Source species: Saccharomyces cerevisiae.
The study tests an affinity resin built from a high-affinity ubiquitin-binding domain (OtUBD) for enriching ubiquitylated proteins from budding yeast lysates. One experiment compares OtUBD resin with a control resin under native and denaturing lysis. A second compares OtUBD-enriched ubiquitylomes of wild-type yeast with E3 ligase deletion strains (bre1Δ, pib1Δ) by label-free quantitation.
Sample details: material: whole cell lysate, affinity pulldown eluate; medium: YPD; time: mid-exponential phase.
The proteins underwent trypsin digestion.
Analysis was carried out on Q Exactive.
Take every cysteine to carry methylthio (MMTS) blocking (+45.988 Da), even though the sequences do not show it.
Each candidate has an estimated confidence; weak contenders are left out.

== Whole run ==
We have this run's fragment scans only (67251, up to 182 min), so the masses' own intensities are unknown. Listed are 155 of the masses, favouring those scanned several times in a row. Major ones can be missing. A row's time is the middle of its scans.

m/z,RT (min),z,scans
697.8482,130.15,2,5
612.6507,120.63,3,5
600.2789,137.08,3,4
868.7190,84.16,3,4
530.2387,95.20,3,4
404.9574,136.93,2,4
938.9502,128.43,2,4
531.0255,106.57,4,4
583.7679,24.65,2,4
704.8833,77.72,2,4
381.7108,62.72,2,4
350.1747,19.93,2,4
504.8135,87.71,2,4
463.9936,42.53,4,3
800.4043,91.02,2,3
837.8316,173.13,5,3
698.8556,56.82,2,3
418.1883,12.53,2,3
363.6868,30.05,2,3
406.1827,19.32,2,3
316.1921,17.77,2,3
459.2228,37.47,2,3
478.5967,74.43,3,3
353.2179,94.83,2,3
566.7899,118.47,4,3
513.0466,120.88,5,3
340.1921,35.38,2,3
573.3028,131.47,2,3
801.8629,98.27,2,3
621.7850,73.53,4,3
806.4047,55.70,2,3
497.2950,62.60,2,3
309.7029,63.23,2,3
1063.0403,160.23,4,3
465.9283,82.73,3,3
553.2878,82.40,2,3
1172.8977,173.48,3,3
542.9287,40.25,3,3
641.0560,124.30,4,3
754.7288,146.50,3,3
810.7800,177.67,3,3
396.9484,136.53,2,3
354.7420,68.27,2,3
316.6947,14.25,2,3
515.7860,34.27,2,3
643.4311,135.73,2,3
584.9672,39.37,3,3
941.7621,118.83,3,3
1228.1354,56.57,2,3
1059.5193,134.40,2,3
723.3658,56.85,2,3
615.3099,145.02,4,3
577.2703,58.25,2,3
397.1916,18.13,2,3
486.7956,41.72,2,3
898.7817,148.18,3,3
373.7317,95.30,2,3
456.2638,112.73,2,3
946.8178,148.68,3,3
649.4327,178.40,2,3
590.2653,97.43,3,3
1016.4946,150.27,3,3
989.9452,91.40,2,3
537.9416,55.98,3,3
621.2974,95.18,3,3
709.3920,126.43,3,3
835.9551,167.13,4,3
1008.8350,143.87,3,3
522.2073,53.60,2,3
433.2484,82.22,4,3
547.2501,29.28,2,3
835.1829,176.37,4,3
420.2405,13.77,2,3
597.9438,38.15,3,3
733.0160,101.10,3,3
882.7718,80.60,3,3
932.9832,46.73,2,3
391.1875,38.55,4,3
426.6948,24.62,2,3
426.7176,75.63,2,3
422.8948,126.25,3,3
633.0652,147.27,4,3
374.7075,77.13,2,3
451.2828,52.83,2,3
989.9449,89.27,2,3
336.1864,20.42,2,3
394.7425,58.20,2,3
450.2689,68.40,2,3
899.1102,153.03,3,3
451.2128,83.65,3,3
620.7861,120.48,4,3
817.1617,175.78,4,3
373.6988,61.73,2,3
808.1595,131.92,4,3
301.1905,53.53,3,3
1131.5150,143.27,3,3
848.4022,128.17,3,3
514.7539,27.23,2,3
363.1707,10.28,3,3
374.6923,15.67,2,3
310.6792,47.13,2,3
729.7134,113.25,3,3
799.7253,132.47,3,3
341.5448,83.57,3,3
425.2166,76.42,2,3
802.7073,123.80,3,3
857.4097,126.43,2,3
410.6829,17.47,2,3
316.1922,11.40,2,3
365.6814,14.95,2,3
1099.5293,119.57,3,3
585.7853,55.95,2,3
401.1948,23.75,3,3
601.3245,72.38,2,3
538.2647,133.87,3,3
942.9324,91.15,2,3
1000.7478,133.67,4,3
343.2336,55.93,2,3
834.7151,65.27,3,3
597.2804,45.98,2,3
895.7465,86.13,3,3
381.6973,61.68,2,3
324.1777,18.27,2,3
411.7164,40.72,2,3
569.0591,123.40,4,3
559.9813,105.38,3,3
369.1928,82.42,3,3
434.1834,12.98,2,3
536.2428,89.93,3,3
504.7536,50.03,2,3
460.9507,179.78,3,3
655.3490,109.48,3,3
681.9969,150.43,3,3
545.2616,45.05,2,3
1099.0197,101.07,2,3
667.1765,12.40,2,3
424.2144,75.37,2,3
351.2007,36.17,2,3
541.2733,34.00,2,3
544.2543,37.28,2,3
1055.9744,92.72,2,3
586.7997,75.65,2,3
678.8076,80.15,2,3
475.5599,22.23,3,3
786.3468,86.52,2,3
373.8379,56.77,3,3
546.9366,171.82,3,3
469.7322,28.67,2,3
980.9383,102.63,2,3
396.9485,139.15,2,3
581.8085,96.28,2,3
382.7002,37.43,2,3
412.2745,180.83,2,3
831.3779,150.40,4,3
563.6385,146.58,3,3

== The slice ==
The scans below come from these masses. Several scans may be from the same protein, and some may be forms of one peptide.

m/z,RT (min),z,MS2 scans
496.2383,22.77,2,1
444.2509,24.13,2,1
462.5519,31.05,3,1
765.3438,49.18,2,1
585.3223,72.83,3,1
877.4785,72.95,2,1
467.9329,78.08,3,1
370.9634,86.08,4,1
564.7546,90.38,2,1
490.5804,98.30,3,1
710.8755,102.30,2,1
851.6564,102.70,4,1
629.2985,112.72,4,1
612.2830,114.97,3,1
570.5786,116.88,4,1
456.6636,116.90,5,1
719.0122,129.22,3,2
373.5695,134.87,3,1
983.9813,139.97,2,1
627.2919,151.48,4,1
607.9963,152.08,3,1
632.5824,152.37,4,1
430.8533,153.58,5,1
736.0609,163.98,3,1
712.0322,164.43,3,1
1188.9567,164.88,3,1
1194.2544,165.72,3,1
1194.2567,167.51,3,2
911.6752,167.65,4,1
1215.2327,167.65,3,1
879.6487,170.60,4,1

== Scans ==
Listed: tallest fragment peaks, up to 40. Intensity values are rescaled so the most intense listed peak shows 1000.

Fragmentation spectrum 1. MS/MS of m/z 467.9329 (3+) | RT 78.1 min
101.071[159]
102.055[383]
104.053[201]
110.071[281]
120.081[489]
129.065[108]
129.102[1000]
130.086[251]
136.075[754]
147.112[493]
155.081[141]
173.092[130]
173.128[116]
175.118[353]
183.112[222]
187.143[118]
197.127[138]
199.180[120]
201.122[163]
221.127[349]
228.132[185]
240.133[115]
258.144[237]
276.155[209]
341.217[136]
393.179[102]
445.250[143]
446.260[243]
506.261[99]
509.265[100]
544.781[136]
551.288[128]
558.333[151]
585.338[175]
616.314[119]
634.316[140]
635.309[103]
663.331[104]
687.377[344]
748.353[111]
Top candidate: no reliable match

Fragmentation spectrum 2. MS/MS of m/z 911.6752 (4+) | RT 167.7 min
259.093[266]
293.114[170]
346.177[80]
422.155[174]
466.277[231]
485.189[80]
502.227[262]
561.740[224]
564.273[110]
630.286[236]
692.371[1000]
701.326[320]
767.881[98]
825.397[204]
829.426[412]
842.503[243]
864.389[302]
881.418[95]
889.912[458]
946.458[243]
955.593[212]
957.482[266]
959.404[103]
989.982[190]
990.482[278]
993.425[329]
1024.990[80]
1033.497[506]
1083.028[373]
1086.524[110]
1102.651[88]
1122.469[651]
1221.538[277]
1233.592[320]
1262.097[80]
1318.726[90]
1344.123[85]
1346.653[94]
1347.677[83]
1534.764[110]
Top candidate: [Acetyl]-SEPEFQQAYEEVVSSLEDSTLFEQHPEYRK - 0.99
Protein: NADP-specific glutamate dehydrogenase 1 (GDH1, P07262)
Annotated peaks: b2 (259.09), internal YE (293.11), internal YEE (422.16), y3 (466.28), b4 (485.19), internal PEFQ (502.23), internal PEFQQ (630.29), y5 (692.37), internal PEFQQA (701.33), y12^2+ (767.88), y13^2+ (825.40), y6 (829.43), y14-NH3^2+ (881.42), y14^2+ (889.91), y15^2+ (946.46), y7 (957.48), b8 (959.40), y16^2+ (989.98), y16^2+ isotope (990.48), y17-NH3^2+ (1024.99), y17^2+ (1033.50), y18^2+ (1083.03), y8 (1086.52), b9 (1122.47), y9 (1233.59), y12 (1534.76)

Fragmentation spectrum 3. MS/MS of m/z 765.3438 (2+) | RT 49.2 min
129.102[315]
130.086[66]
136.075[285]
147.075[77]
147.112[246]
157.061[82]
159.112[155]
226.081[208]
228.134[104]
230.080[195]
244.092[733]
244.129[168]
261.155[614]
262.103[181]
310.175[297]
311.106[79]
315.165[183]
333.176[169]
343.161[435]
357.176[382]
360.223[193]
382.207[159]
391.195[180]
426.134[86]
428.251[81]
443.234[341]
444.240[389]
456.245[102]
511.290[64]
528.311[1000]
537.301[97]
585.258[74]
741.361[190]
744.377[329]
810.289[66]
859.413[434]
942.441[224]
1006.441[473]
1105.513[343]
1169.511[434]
Top candidate: SSSVYM[Oxidation]DSEPAVNK - 0.99
Protein: Axial budding pattern protein 2 (AXL2, P38928)
Annotated peaks: y1-H2O (129.10), y1-NH3 (130.09), immonium Y (136.08), a2 (147.08), y1 (147.11), b2-H2O (157.06), b3-H2O (244.09), y2-NH3 (244.13), y2 (261.16), b3 (262.10), internal YM[Oxidation] (311.11), b4-H2O (343.16), y3 (360.22), internal PAVN (382.21), internal YM[Oxidation]D (426.13), y5-NH3 (511.29), y5 (528.31), y10^2+ (585.26), y8 (859.41), y9 (1006.44), y10-CH4SO (1105.51), y10 (1169.51)

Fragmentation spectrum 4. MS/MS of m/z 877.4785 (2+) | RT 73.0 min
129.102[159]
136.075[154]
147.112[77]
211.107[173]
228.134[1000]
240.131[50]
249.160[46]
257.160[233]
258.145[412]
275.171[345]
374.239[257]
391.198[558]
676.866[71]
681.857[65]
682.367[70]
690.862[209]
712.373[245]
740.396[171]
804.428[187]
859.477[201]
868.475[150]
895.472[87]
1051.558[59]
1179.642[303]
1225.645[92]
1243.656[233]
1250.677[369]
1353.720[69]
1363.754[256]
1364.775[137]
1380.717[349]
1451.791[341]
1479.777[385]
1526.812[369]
Top candidate: VQYIAGARPWTHVQK - 0.99
Protein: NADP-specific glutamate dehydrogenase 1 (GDH1, P07262)
Annotated peaks: y1-H2O (129.10), immonium Y (136.08), y1 (147.11), b2-NH3 (211.11), b2 (228.13), y2-H2O (257.16), y2-NH3 (258.15), y2 (275.17), y3 (374.24), b3 (391.20), b12-H2O^2+ (681.86), b12^2+ (690.86), b13^2+ (740.40), b14^2+ (804.43), b8 (859.48), precursor-H2O^2+ (868.48), y7 (895.47), y10 (1179.64), b11-H2O (1225.65), b11 (1243.66), y11 (1250.68), y12 (1363.75), b12 (1380.72), a13 (1451.79), b13 (1479.78), y13 (1526.81)

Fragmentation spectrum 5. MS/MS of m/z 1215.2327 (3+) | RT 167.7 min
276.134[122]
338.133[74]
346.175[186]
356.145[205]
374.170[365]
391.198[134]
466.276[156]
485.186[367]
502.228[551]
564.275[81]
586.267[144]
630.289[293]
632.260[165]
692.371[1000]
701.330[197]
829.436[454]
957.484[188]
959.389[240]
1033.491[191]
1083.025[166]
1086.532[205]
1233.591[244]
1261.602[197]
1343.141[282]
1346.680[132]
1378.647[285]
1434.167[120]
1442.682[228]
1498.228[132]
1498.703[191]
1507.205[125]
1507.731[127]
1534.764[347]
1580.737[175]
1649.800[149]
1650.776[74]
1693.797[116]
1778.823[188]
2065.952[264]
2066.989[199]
The same neutral mass as scan 2, in a different charge state and at about the same time. The peaks in common include that scan's y5, y6, y7, y8, y9, y12, y17^2+ and y18^2+.
Top candidate: [Acetyl]-SEPEFQQAYEEVVSSLEDSTLFEQHPEYRK - 0.99
Protein: NADP-specific glutamate dehydrogenase 1 (GDH1, P07262)
Annotated peaks: internal FQ (276.13), b3-H2O (338.13), b3 (356.15), internal PEF (374.17), y3 (466.28), b4 (485.19), internal PEFQ (502.23), internal PEFQQ (630.29), b5 (632.26), y5 (692.37), y6 (829.44), y7 (957.48), y17^2+ (1033.49), y18^2+ (1083.03), y8 (1086.53), y9 (1233.59), y21^2+ (1261.60), y22^2+ (1343.14), y10 (1346.68), y23^2+ (1378.65), y24-NH3^2+ (1434.17), y24^2+ (1442.68), y12 (1534.76), y13 (1649.80), y14 (1778.82), y17 (2065.95)

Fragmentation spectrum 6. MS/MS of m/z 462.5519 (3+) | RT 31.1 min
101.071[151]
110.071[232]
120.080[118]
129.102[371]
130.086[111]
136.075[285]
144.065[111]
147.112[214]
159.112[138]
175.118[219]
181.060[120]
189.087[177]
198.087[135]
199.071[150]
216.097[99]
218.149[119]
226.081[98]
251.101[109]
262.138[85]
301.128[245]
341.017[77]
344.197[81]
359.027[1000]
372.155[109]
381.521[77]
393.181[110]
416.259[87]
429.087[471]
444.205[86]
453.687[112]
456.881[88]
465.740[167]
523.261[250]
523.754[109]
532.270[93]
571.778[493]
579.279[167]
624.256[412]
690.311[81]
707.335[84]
Top candidate: QDPDQDRDLQR - 0.99
Protein: GPI ethanolamine phosphate transferase 2 (LAS21, P40367)
Annotated peaks: a1 (101.07), y1 (175.12), a2 (216.10), b2-H2O (226.08), y5^2+ (344.20), y9^3+ (381.52), y3 (416.26), precursor-NH3^3+ (456.88), y7^2+ (465.74), y9^2+ (571.78)

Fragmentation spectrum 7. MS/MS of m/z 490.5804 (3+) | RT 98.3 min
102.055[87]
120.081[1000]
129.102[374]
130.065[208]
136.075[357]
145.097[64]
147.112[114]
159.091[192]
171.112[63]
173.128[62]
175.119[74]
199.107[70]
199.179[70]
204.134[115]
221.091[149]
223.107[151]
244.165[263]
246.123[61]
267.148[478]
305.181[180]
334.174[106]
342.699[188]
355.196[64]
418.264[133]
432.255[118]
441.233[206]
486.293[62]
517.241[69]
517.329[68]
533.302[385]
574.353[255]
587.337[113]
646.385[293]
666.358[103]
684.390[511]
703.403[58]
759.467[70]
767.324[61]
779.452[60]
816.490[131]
Top candidate: SYKN[Deamidated]SWEGVLTGK - 0.90
Protein: NADP-specific glutamate dehydrogenase 1 (GDH1, P07262) (or a close relative)
Annotated peaks: immonium E (102.06), y1-H2O (129.10), immonium Y (136.08), y1 (147.11), immonium W (159.09), y2 (204.13), a2 (223.11), y3 (305.18), y4 (418.26), internal KN[Deamidated]SW (517.24), y5 (517.33), y6 (574.35), y7 (703.40)

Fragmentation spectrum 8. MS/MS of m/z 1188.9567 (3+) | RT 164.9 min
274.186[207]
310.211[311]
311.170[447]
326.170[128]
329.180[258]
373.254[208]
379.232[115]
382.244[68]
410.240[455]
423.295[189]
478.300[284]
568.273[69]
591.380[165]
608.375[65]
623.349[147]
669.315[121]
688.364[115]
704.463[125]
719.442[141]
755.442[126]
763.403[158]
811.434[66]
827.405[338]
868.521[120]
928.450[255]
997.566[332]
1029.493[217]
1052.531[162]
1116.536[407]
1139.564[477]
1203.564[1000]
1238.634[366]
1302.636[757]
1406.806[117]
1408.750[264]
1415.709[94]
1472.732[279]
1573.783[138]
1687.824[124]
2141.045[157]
Top candidate: IQSVPLVIGQFLEPIDQNTGIVSSTTGM[Oxidation]SYVVR - 0.90
Protein: 26S proteasome regulatory subunit 6B homolog (RPT3, P33298)
Annotated peaks: y2 (274.19), internal VPL (310.21), b3-H2O (311.17), internal PID (326.17), b3 (329.18), y3 (373.25), b4-H2O (410.24), internal PLVI (423.30), internal PIDQN (568.27), internal PLVIGQ (608.38), y5 (623.35), internal PIDQNT (669.32), b7-H2O (719.44), y7-CH4SO (763.40), y7 (827.41), y8 (928.45), y9 (1029.49), y10-CH4SO (1052.53), y10 (1116.54), y11-CH4SO (1139.56), y11 (1203.56), y12-CH4SO (1238.63), y12 (1302.64), b13-H2O (1406.81), y13 (1415.71), y14 (1472.73), y15 (1573.78), y16 (1687.82), y20 (2141.05)

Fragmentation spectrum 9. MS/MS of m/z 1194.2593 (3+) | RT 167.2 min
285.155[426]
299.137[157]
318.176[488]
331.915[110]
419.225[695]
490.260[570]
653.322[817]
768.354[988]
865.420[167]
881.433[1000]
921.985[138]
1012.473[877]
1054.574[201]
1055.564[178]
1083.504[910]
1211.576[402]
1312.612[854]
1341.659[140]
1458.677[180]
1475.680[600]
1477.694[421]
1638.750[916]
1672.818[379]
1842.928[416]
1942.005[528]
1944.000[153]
Top candidate: GLNWGGSLIRPEATGYGLVYYTQAMIDYATNGK picked at isotope +1 - 0.99
Protein: NADP-specific glutamate dehydrogenase 1 (GDH1, P07262)
Annotated peaks: b3 (285.16), y3 (318.18), y4 (419.23), y5 (490.26), y6 (653.32), y7 (768.35), b17^2+ (865.42), y8 (881.43), b18^2+ (921.99), y9 (1012.47), b10 (1054.57), y10 (1083.50), y11 (1211.58), y12 (1312.61), y24^2+ (1341.66), y13-NH3 (1458.68), y13 (1475.68), y14 (1638.75), b16 (1672.82), b18 (1842.93), b19 (1942.01)

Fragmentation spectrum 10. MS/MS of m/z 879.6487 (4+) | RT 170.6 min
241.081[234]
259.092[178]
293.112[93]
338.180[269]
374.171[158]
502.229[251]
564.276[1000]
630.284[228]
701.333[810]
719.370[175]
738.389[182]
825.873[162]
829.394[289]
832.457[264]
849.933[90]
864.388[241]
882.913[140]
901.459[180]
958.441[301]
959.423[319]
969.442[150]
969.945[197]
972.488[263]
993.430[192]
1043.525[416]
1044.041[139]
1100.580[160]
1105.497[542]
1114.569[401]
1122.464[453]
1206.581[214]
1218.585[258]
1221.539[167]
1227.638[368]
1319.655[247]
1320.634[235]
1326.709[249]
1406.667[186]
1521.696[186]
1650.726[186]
Against scan 2, the neutral mass is about 128.11 Da lighter. Recurring here: that scan's b2, b8 and b9. Shifted by that mass: scan 2's y3 to 338.18 (y2 here), y5 to 564.28 (y4 here), y6 to 701.33 (y5 here), y7 to 829.39 (y6 here), y9 to 1105.50 (y8 here).
Top candidate: [Acetyl]-SEPEFQQAYEEVVSSLEDSTLFEQHPEYR - 0.99
Protein: NADP-specific glutamate dehydrogenase 1 (GDH1, P07262)
Annotated peaks: b2-H2O (241.08), b2 (259.09), internal YE (293.11), y2 (338.18), internal PEF (374.17), internal PEFQ (502.23), y4 (564.28), internal PEFQQ (630.28), y5 (701.33), y13^2+ (825.87), y6 (829.39), y7 (958.44), b8 (959.42), y16^2+ (969.44), y16^2+ isotope (969.95), y8 (1105.50), b9 (1122.46), y9 (1218.59), y10 (1319.66), y11 (1406.67), y12 (1521.70), y13 (1650.73)

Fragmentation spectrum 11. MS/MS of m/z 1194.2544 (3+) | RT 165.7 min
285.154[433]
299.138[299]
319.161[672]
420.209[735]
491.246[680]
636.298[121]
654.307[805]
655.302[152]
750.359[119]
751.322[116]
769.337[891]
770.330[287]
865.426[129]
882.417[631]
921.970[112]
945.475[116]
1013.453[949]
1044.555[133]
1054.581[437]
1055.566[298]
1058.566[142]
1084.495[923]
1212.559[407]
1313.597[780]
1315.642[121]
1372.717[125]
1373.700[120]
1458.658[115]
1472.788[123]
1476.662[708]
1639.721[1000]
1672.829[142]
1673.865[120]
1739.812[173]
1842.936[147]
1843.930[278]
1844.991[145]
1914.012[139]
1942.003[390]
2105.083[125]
Top candidate: GLNWGGSLIRPEATGYGLVYYTQAMIDYATN[Deamidated]GK - 0.90
Protein: NADP-specific glutamate dehydrogenase 1 (GDH1, P07262)
Annotated peaks: b3 (285.15), y3 (319.16), y4 (420.21), y5 (491.25), y6-H2O (636.30), y6 (654.31), y7-H2O (751.32), y7 (769.34), b17^2+ (865.43), y8 (882.42), b18^2+ (921.97), y9 (1013.45), b10 (1054.58), y10 (1084.50), y11 (1212.56), y12 (1313.60), y13-H2O (1458.66), y13 (1476.66), y14 (1639.72), b16 (1672.83), b18 (1842.94), b18 isotope (1843.93), a19 (1914.01), b19 (1942.00), b20 (2105.08)

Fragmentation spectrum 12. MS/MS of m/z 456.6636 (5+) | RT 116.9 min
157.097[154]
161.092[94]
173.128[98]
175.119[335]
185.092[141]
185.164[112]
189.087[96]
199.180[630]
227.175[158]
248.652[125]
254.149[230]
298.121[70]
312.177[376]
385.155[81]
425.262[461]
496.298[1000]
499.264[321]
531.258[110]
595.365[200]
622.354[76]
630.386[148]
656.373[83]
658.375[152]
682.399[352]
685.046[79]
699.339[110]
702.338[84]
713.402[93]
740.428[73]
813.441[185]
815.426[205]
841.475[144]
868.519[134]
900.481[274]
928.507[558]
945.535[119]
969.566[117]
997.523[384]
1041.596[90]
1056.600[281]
Top candidate: ILSTLDRELLKPSMSVALHR - 0.99
Protein: 26S proteasome regulatory subunit 6B homolog (RPT3, P33298)
Annotated peaks: internal PS-CO (157.10), internal ST-CO (161.09), y1 (175.12), internal PS (185.09), internal ST (189.09), a2 (199.18), b2 (227.18), y4^2+ (248.65), y2 (312.18), y3 (425.26), y4 (496.30), y9^2+ (499.26), y5 (595.37), y16^3+ (622.35), y6 (682.40), y18^3+ (685.05), y7 (813.44), y8 (900.48), b8 (928.51), y9 (997.52), b9 (1041.60)

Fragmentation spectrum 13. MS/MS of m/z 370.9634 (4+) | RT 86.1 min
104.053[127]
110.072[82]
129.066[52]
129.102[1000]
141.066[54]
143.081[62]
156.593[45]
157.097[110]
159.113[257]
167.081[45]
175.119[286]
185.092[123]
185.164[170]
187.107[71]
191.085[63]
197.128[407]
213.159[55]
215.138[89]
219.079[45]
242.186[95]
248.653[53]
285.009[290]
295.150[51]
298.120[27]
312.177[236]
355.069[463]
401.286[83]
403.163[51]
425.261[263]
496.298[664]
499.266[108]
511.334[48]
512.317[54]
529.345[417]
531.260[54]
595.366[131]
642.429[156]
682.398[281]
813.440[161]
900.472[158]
Relative to scan 12, this peptide measures about 798.46 Da lighter. The peaks in common include that scan's y3, y4, y4^2+, y5, y6, y7, y8 and y9^2+.
Top candidate: ELLKPSMSVALHR - 0.99
Protein: 26S proteasome regulatory subunit 6B homolog (RPT3, P33298)
Annotated peaks: immonium M (104.05), immonium H (110.07), y2^2+ (156.59), y1 (175.12), a2 (215.14), y4^2+ (248.65), y2-NH3 (295.15), y2 (312.18), internal PSMS (403.16), y3 (425.26), y4 (496.30), y9^2+ (499.27), y5 (595.37), y6 (682.40), y7 (813.44), y8 (900.47)

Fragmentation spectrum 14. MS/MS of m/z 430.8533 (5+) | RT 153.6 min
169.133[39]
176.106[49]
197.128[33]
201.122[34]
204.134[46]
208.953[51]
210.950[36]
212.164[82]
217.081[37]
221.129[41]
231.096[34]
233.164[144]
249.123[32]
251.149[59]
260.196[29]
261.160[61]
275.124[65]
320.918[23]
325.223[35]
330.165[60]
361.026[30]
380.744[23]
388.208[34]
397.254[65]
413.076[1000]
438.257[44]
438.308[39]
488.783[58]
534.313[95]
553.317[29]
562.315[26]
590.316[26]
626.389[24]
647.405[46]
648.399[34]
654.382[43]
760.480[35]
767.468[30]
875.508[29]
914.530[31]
Top candidate: LFTEVKPVLFTDLIHHLK - 0.99
Protein: DNA polymerase delta subunit 3 (POL32, P47110)
Annotated peaks: a2 (233.16), y2 (260.20), b2 (261.16), internal VKP (325.22), internal TEV (330.17), y6^2+ (380.74), internal IHH (388.21), y3 (397.25), y7^2+ (438.26), internal KPVL (438.31), y8^2+ (488.78), y4 (534.31), y9^2+ (562.32), b5 (590.32), y6 (760.48), y7 (875.51), b8 (914.53)

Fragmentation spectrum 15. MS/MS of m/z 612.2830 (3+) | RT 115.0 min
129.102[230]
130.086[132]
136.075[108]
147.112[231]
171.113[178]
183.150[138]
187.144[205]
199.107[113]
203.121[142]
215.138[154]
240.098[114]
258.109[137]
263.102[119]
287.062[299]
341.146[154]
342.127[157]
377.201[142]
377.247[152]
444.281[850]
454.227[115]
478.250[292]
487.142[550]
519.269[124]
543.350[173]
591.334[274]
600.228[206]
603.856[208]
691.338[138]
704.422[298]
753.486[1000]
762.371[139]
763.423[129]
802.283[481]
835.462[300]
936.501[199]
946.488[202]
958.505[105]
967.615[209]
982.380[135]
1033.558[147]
Top candidate: HCAEISDPTMLLTTEK - 0.99
Protein: Sideroflexin FSF1 (FSF1, Q12029)
Annotated peaks: y1-H2O (129.10), y1-NH3 (130.09), y1 (147.11), internal PT-CO (171.11), internal LT-CO (187.14), internal PT (199.11), internal LT (215.14), b2 (287.06), y3 (377.20), y4 (478.25), b4 (487.14), y5 (591.33), b5 (600.23), y6 (704.42), b7 (802.28), y7 (835.46), y8 (936.50), b9-H2O (982.38), y9 (1033.56)

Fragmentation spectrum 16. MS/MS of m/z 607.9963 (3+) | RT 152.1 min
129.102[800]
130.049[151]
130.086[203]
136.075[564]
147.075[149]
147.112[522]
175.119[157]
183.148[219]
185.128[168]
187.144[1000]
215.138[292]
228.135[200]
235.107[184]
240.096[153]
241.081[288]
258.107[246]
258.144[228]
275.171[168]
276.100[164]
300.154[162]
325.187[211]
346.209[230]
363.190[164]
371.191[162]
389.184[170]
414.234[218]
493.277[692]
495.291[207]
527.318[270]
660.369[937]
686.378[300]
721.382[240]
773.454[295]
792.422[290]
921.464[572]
Top candidate: FVKGDLLQEAIDFAQK - 0.99
Protein: Probable proteasome subunit alpha type-7 (PRE10, P21242)
Annotated peaks: y1-H2O (129.10), y1-NH3 (130.09), y1 (147.11), y2-NH3 (258.14), y2 (275.17), internal AID (300.15), y3 (346.21), internal LQE (371.19), internal KGDL (414.23), y4 (493.28), b6 (660.37), y6 (721.38), b7 (773.45), y7 (792.42), y8 (921.46)

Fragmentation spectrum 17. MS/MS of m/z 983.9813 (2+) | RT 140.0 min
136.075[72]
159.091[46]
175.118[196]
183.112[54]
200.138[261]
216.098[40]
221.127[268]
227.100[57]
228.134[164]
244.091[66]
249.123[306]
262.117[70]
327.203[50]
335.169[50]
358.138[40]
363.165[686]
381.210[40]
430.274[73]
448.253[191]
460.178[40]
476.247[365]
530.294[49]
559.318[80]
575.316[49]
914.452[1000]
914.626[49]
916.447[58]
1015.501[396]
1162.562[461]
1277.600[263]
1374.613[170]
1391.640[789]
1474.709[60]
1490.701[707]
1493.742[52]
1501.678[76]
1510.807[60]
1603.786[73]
Top candidate: not identified

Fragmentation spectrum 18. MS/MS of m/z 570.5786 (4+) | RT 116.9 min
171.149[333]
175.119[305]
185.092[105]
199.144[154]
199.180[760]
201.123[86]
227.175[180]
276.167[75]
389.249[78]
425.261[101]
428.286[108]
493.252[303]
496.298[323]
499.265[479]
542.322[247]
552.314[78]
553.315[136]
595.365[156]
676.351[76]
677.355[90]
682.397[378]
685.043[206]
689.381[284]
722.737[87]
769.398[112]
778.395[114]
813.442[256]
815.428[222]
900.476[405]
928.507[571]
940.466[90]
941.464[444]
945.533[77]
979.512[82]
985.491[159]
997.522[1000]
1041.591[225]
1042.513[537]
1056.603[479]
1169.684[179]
The same neutral mass as scan 12, at another charge and at about the same time. The peaks in common include scan 12's y4, y5, y6, y7, y8, y9, y9^2+ and y18^3+.
Top candidate: ILSTLDRELLKPSMSVALHR - 0.99
Protein: 26S proteasome regulatory subunit 6B homolog (RPT3, P33298)
Annotated peaks: y1 (175.12), internal PS (185.09), a2 (199.18), internal LS (201.12), b2 (227.18), y3 (425.26), y4 (496.30), y9^2+ (499.27), y5 (595.37), y6 (682.40), y18^3+ (685.04), y19^3+ (722.74), y7 (813.44), y8 (900.48), b8 (928.51), y9-H2O (979.51), y9 (997.52), b9 (1041.59)

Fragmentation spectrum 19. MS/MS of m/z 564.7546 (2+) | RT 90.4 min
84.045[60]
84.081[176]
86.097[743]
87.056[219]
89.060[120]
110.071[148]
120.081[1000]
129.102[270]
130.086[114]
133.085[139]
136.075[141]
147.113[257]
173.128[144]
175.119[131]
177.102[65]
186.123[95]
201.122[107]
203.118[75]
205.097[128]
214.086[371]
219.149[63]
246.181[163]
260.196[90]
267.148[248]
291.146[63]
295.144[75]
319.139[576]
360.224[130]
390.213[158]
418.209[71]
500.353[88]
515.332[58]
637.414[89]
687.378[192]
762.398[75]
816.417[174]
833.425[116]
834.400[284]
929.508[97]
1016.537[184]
Top candidate: FM[Oxidation]GDDTWLK - 0.90
Protein: GPI ethanolamine phosphate transferase 2 (LAS21, P40367)
Annotated peaks: immonium K-NH3 (84.08), immonium L/I (86.10), immonium F (120.08), y1-H2O (129.10), y1-NH3 (130.09), y1 (147.11), y2 (260.20), y7 (834.40)

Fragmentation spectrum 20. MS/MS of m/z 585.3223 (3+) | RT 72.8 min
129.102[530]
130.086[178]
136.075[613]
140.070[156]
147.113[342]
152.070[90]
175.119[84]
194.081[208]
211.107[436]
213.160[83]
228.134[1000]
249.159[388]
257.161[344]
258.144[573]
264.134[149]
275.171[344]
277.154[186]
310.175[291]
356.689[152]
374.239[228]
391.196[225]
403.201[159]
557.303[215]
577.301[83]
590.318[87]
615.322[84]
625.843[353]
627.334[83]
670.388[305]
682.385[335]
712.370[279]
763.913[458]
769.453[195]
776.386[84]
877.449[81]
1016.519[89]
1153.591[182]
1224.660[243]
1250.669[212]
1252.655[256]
The same neutral mass as scan 4, in a different charge state and at about the same time. Shared peaks include scan 4's b2, b3, y1, y2, y3 and y11.
Top candidate: VQYIAGARPWTHVQK - 0.99
Protein: NADP-specific glutamate dehydrogenase 1 (GDH1, P07262)
Annotated peaks: y1-H2O (129.10), y1-NH3 (130.09), immonium Y (136.08), y1 (147.11), b2-NH3 (211.11), b2 (228.13), internal YI-CO (249.16), y2-H2O (257.16), y2-NH3 (258.14), y2 (275.17), internal YI (277.15), y3 (374.24), b3 (391.20), b5-H2O (557.30), y10^2+ (590.32), y11^2+ (625.84), y12^2+ (682.39), y13^2+ (763.91), y11 (1250.67)

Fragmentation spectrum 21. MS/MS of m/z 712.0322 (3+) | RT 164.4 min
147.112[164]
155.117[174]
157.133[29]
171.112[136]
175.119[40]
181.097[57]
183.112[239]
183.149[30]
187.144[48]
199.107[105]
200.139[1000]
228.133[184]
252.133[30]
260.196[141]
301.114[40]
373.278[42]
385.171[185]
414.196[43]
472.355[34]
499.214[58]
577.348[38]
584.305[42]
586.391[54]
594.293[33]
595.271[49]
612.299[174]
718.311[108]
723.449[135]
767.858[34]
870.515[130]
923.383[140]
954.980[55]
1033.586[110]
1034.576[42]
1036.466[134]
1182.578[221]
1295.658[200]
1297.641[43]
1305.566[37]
Top candidate: NLPTADNLLCYFHNVILK - 0.99
Protein: Protein ICE2 (ICE2, P40499)
Annotated peaks: y1 (147.11), internal PT-CO (171.11), internal PT-H2O (181.10), y3^2+ (187.14), internal PT (199.11), a2 (200.14), b2 (228.13), y2 (260.20), internal ADN (301.11), y3 (373.28), internal PTAD (385.17), internal ADNL (414.20), internal PTADN (499.21), a6 (584.31), y5 (586.39), b6-H2O (594.29), b6-NH3 (595.27), b6 (612.30), y6 (723.45), y7 (870.52), y8 (1033.59), y9 (1182.58), y10 (1295.66)

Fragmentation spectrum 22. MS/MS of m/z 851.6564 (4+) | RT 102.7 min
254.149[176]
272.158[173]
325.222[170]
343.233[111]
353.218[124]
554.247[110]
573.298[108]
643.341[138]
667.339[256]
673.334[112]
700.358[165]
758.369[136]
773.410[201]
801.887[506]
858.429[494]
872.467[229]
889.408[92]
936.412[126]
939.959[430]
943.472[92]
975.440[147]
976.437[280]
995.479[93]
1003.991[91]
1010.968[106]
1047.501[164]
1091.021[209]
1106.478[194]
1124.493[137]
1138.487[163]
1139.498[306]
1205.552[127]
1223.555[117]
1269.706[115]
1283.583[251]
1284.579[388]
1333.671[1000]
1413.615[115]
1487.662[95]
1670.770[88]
Top candidate: VNNDHINESTVSSQYLSDDNELSLRPATER - 0.90
Protein: Transposon Ty2-LR2 Gag polyprotein (TY2A-LR2, P0C2J6) (or a close relative)
Annotated peaks: y5 (573.30), y11^2+ (643.34), y13^2+ (758.37), y14^2+ (801.89), y15^2+ (858.43), b8 (936.41), y16^2+ (939.96), y17-NH3^2+ (995.48), y17^2+ (1003.99), y18^2+ (1047.50), y19^2+ (1091.02), b10-H2O (1106.48), b10 (1124.49), b11-H2O (1205.55), b11 (1223.56)

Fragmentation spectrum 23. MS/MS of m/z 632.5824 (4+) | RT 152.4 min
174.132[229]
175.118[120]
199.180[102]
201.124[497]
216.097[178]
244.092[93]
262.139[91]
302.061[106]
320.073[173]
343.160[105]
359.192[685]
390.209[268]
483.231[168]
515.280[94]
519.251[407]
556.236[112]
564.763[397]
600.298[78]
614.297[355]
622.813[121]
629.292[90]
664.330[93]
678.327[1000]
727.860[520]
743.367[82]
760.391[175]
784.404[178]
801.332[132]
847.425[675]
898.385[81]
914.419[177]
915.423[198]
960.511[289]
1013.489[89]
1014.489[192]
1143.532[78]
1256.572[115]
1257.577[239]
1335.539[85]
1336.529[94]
Top candidate: HREYHLEYVQVLISQLESQR - 0.99
Protein: RING finger protein ETP1 (ETP1, P38748)
Annotated peaks: y1 (175.12), internal IS (201.12), internal SQ (216.10), y3 (390.21), b7^2+ (483.23), y4 (519.25), b8^2+ (564.76), b9^2+ (614.30), b10^2+ (678.33), b11^2+ (727.86), y6-NH3 (743.37), y6 (760.39), b12^2+ (784.40), y7 (847.43), y8 (960.51)

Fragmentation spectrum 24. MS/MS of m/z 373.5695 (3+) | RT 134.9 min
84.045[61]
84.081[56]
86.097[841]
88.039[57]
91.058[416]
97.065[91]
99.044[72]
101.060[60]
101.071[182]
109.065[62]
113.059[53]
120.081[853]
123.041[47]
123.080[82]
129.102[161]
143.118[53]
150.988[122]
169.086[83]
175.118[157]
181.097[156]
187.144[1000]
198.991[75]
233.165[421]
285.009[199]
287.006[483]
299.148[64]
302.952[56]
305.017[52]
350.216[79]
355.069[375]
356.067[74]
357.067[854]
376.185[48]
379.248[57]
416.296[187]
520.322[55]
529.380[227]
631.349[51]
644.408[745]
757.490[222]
Top candidate: TLFLDILKR - 0.99
Protein: RNA polymerase II assembly factor RTP1 (RTP1, Q12751)
Annotated peaks: immonium K-NH3 (84.08), immonium L/I (86.10), immonium D (88.04), immonium F (120.08), y1 (175.12), a2 (187.14), internal FLD (376.19), y6^2+ (379.25), y3 (416.30), y4 (529.38), y5 (644.41), y6 (757.49)

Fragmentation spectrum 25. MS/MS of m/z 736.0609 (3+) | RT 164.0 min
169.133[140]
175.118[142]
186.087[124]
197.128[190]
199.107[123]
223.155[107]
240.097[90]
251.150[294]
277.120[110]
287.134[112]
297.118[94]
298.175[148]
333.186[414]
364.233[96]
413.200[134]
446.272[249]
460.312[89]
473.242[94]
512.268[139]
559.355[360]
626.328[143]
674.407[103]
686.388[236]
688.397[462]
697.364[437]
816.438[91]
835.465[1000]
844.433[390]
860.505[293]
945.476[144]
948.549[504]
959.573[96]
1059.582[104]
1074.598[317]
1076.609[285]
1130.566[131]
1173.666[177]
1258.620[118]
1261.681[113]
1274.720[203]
Top candidate: HLIFDAFTGQQLFELIGTR - 0.99
Protein: COMPASS component SWD2 (SWD2, P36104)
Annotated peaks: y1 (175.12), internal GQ (186.09), a2 (223.16), b2 (251.15), internal FE (277.12), internal TGQ (287.13), y3 (333.19), b3 (364.23), y4 (446.27), b8^2+ (473.24), y5 (559.36), b5 (626.33), y6 (688.40), b6 (697.36), a7 (816.44), y7 (835.47), b7 (844.43), b8 (945.48), y8 (948.55), y9-NH3 (1059.58), y9 (1076.61), b10 (1130.57), b11 (1258.62), y11 (1261.68)

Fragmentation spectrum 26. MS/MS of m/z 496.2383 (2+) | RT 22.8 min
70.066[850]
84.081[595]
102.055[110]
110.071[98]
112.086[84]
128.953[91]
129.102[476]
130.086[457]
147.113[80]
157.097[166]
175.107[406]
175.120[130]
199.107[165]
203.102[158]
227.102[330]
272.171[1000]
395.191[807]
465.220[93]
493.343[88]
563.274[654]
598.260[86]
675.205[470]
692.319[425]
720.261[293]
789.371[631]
Top candidate: TTPEETTGR - 0.99
Protein: DNA polymerase delta subunit 3 (POL32, P47110)
Annotated peaks: immonium P (70.07), immonium E (102.06), immonium R-NH3 (112.09), a2 (175.11), y1 (175.12), internal TP (199.11), b2 (203.10), internal PE (227.10), y7^2+ (395.19), y5 (563.27), y6 (692.32), y7 (789.37)

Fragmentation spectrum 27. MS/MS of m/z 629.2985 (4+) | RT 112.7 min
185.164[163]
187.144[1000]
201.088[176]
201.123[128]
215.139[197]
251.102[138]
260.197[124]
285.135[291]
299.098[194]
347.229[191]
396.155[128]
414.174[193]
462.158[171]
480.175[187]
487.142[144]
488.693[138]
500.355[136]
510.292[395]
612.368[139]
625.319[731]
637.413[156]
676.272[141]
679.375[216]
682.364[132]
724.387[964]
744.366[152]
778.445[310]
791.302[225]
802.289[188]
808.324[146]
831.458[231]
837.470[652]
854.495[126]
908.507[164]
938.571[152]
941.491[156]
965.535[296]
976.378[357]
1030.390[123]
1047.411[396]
Top candidate: HCAEISDPTM[Oxidation]LLTTEKDLAHAR - 0.60
Protein: Sideroflexin FSF1 (FSF1, Q12029), if the peptide is right
Annotated peaks: b4 (487.14), y6 (682.36), b7 (802.29)

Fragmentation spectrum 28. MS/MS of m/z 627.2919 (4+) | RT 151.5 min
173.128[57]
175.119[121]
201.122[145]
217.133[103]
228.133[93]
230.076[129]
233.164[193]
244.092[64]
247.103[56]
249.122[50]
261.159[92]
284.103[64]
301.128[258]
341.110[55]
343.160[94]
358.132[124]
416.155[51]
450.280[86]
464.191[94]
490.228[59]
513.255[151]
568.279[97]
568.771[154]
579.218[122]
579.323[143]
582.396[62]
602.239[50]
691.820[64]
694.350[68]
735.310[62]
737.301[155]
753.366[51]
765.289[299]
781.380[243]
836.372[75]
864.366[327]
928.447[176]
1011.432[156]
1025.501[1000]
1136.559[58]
Top candidate: YHYDWVFLNDQPFSDEFKR - 0.99
Protein: Probable mannosyltransferase KTR3 (KTR3, P38130)
Annotated peaks: y1 (175.12), y3-NH3^2+ (217.13), internal LN (228.13), internal ND (230.08), internal FL-CO (233.16), internal DQ (244.09), internal FL (261.16), b2 (301.13), internal LND (343.16), internal NDQ (358.13), internal HYD (416.16), y3 (450.28), b3 (464.19), internal FLND (490.23), y8^2+ (513.26), y9-H2O^2+ (568.28), y9-NH3^2+ (568.77), b4 (579.22), y4 (579.32), y11^2+ (691.82), y5 (694.35), a5 (737.30), b5 (765.29), y6 (781.38), a6 (836.37), b6 (864.37), y7 (928.45), b7 (1011.43), y8 (1025.50)

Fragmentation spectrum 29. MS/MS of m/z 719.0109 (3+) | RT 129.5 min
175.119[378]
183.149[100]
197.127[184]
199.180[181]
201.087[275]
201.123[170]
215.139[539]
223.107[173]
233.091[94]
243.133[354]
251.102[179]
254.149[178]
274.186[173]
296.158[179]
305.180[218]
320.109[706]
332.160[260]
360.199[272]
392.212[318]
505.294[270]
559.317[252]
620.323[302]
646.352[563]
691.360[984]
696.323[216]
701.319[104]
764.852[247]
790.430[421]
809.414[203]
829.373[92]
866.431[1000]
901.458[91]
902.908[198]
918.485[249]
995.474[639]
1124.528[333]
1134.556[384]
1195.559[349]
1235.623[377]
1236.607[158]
Top candidate: GCIISETGITSEQVADISSAK - 0.99
Protein: NADP-specific glutamate dehydrogenase 1 (GDH1, P07262)
Annotated peaks: y2-NH3 (201.12), y3 (305.18), b3 (320.11), y4 (392.21), y5 (505.29), y6 (620.32), y7 (691.36), y8 (790.43), y9-NH3 (901.46), y9 (918.49), y11 (1134.56), y12 (1235.62)

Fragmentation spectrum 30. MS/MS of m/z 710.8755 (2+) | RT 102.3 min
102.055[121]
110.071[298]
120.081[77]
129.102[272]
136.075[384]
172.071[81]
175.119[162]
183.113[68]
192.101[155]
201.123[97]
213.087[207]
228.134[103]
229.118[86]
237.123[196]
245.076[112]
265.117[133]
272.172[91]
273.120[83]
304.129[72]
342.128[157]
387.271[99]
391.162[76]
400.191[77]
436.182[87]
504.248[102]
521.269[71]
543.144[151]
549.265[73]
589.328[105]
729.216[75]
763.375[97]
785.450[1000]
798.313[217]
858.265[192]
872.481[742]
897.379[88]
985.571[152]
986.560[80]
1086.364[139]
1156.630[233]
Top candidate: YTGNLSPVSDIVR - 0.99
Protein: Axial budding pattern protein 2 (AXL2, P38928)
Annotated peaks: immonium Y (136.08), internal GN (172.07), y1 (175.12), internal LS-H2O (183.11), internal LS (201.12), internal NL (228.13), internal DI (229.12), a2 (237.12), b2 (265.12), internal TGN (273.12), b3-H2O (304.13), y3 (387.27), b4 (436.18), a5 (521.27), b5 (549.27), y5 (589.33), y7 (785.45), y8 (872.48), y9 (985.57), y11 (1156.63)

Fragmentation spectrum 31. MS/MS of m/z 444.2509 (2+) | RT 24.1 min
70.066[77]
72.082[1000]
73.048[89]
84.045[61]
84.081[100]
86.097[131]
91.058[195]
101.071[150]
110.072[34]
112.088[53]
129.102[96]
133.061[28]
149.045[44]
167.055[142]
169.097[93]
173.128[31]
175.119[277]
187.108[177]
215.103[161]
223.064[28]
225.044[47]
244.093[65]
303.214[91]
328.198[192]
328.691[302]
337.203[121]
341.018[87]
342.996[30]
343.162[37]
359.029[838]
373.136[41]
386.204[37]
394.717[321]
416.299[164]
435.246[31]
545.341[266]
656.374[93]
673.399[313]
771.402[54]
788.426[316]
Top candidate: VDQELKR - 0.99
Protein: NADP-specific glutamate dehydrogenase 1 (GDH1, P07262)
Annotated peaks: immonium V (72.08), immonium E-H2O (84.05), immonium K-NH3 (84.08), immonium L/I (86.10), immonium Q (101.07), immonium R-NH3 (112.09), y1 (175.12), a2 (187.11), b2 (215.10), internal DQ (244.09), y2 (303.21), y5-H2O^2+ (328.20), y5-NH3^2+ (328.69), y5^2+ (337.20), b3 (343.16), internal DQE (373.14), y6-NH3^2+ (386.20), y6^2+ (394.72), y3 (416.30), precursor-H2O^2+ (435.25), y4 (545.34), y5-NH3 (656.37), y5 (673.40), y6-NH3 (771.40), y6 (788.43)

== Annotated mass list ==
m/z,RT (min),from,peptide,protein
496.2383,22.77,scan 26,TTPEETTGR,POL32
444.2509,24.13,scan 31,VDQELKR,GDH1
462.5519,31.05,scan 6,QDPDQDRDLQR,LAS21
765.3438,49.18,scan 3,SSSVYM[Oxidation]DSEPAVNK,AXL2
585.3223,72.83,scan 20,VQYIAGARPWTHVQK,GDH1
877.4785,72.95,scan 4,VQYIAGARPWTHVQK,GDH1
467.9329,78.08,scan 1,no label,-
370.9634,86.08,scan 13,ELLKPSMSVALHR,RPT3
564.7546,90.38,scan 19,FM[Oxidation]GDDTWLK,LAS21
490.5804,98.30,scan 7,SYKN[Deamidated]SWEGVLTGK,GDH1 (or a close relative)
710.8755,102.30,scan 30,YTGNLSPVSDIVR,AXL2
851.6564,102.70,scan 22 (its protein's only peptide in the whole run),VNNDHINESTVSSQYLSDDNELSLRPATER,TY2A-LR2 (or a close relative) (rests on one peptide)
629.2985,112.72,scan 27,HCAEISDPTM[Oxidation]LLTTEKDLAHAR (uncertain),"FSF1, if the peptide is right"
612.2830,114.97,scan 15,HCAEISDPTMLLTTEK,FSF1
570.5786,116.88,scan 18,ILSTLDRELLKPSMSVALHR,RPT3
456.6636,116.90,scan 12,ILSTLDRELLKPSMSVALHR,RPT3
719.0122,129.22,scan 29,GCIISETGITSEQVADISSAK,GDH1
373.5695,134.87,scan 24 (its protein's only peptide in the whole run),TLFLDILKR,RTP1 (rests on one peptide)
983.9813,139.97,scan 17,no label,-
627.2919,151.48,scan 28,YHYDWVFLNDQPFSDEFKR,KTR3
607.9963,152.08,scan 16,FVKGDLLQEAIDFAQK,PRE10
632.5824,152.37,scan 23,HREYHLEYVQVLISQLESQR,ETP1
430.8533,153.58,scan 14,LFTEVKPVLFTDLIHHLK,POL32
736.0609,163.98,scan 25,HLIFDAFTGQQLFELIGTR,SWD2
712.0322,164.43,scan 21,NLPTADNLLCYFHNVILK,ICE2
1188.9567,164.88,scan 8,IQSVPLVIGQFLEPIDQNTGIVSSTTGM[Oxidation]SYVVR,RPT3
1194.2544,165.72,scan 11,GLNWGGSLIRPEATGYGLVYYTQAMIDYATN[Deamidated]GK,GDH1
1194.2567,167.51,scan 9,GLNWGGSLIRPEATGYGLVYYTQAMIDYATNGK picked at isotope +1,GDH1
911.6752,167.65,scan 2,[Acetyl]-SEPEFQQAYEEVVSSLEDSTLFEQHPEYRK,GDH1
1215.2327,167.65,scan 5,[Acetyl]-SEPEFQQAYEEVVSSLEDSTLFEQHPEYRK,GDH1
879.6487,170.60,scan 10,[Acetyl]-SEPEFQQAYEEVVSSLEDSTLFEQHPEYR,GDH1

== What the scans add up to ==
- Scans 2, 4, 5, 7, 9, 10, 11, 20, 29 and 31: 7 peptides of NADP-specific glutamate dehydrogenase 1 (GDH1, P07262). These scans cover residues 2-31, 167-212, 251-271, 292-306 and 399-405 of its 454 residues. 1 of the peptides could also come from a close relative.
- Scans 3 and 30: 2 peptides of Axial budding pattern protein 2 (AXL2, P38928). These scans cover residues 651-664 and 668-680 of its 823 residues.
- Scans 6 and 19: 2 peptides of GPI ethanolamine phosphate transferase 2 (LAS21, P40367). These scans cover residues 37-47 and 150-158 of its 830 residues.
- Scans 8, 12, 13 and 18: 3 peptides of 26S proteasome regulatory subunit 6B homolog (RPT3, P33298). These scans cover residues 89-141 of its 428 residues.
- Scans 14 and 26: 2 peptides of DNA polymerase delta subunit 3 (POL32, P47110). These scans cover residues 13-30 and 146-154 of its 350 residues.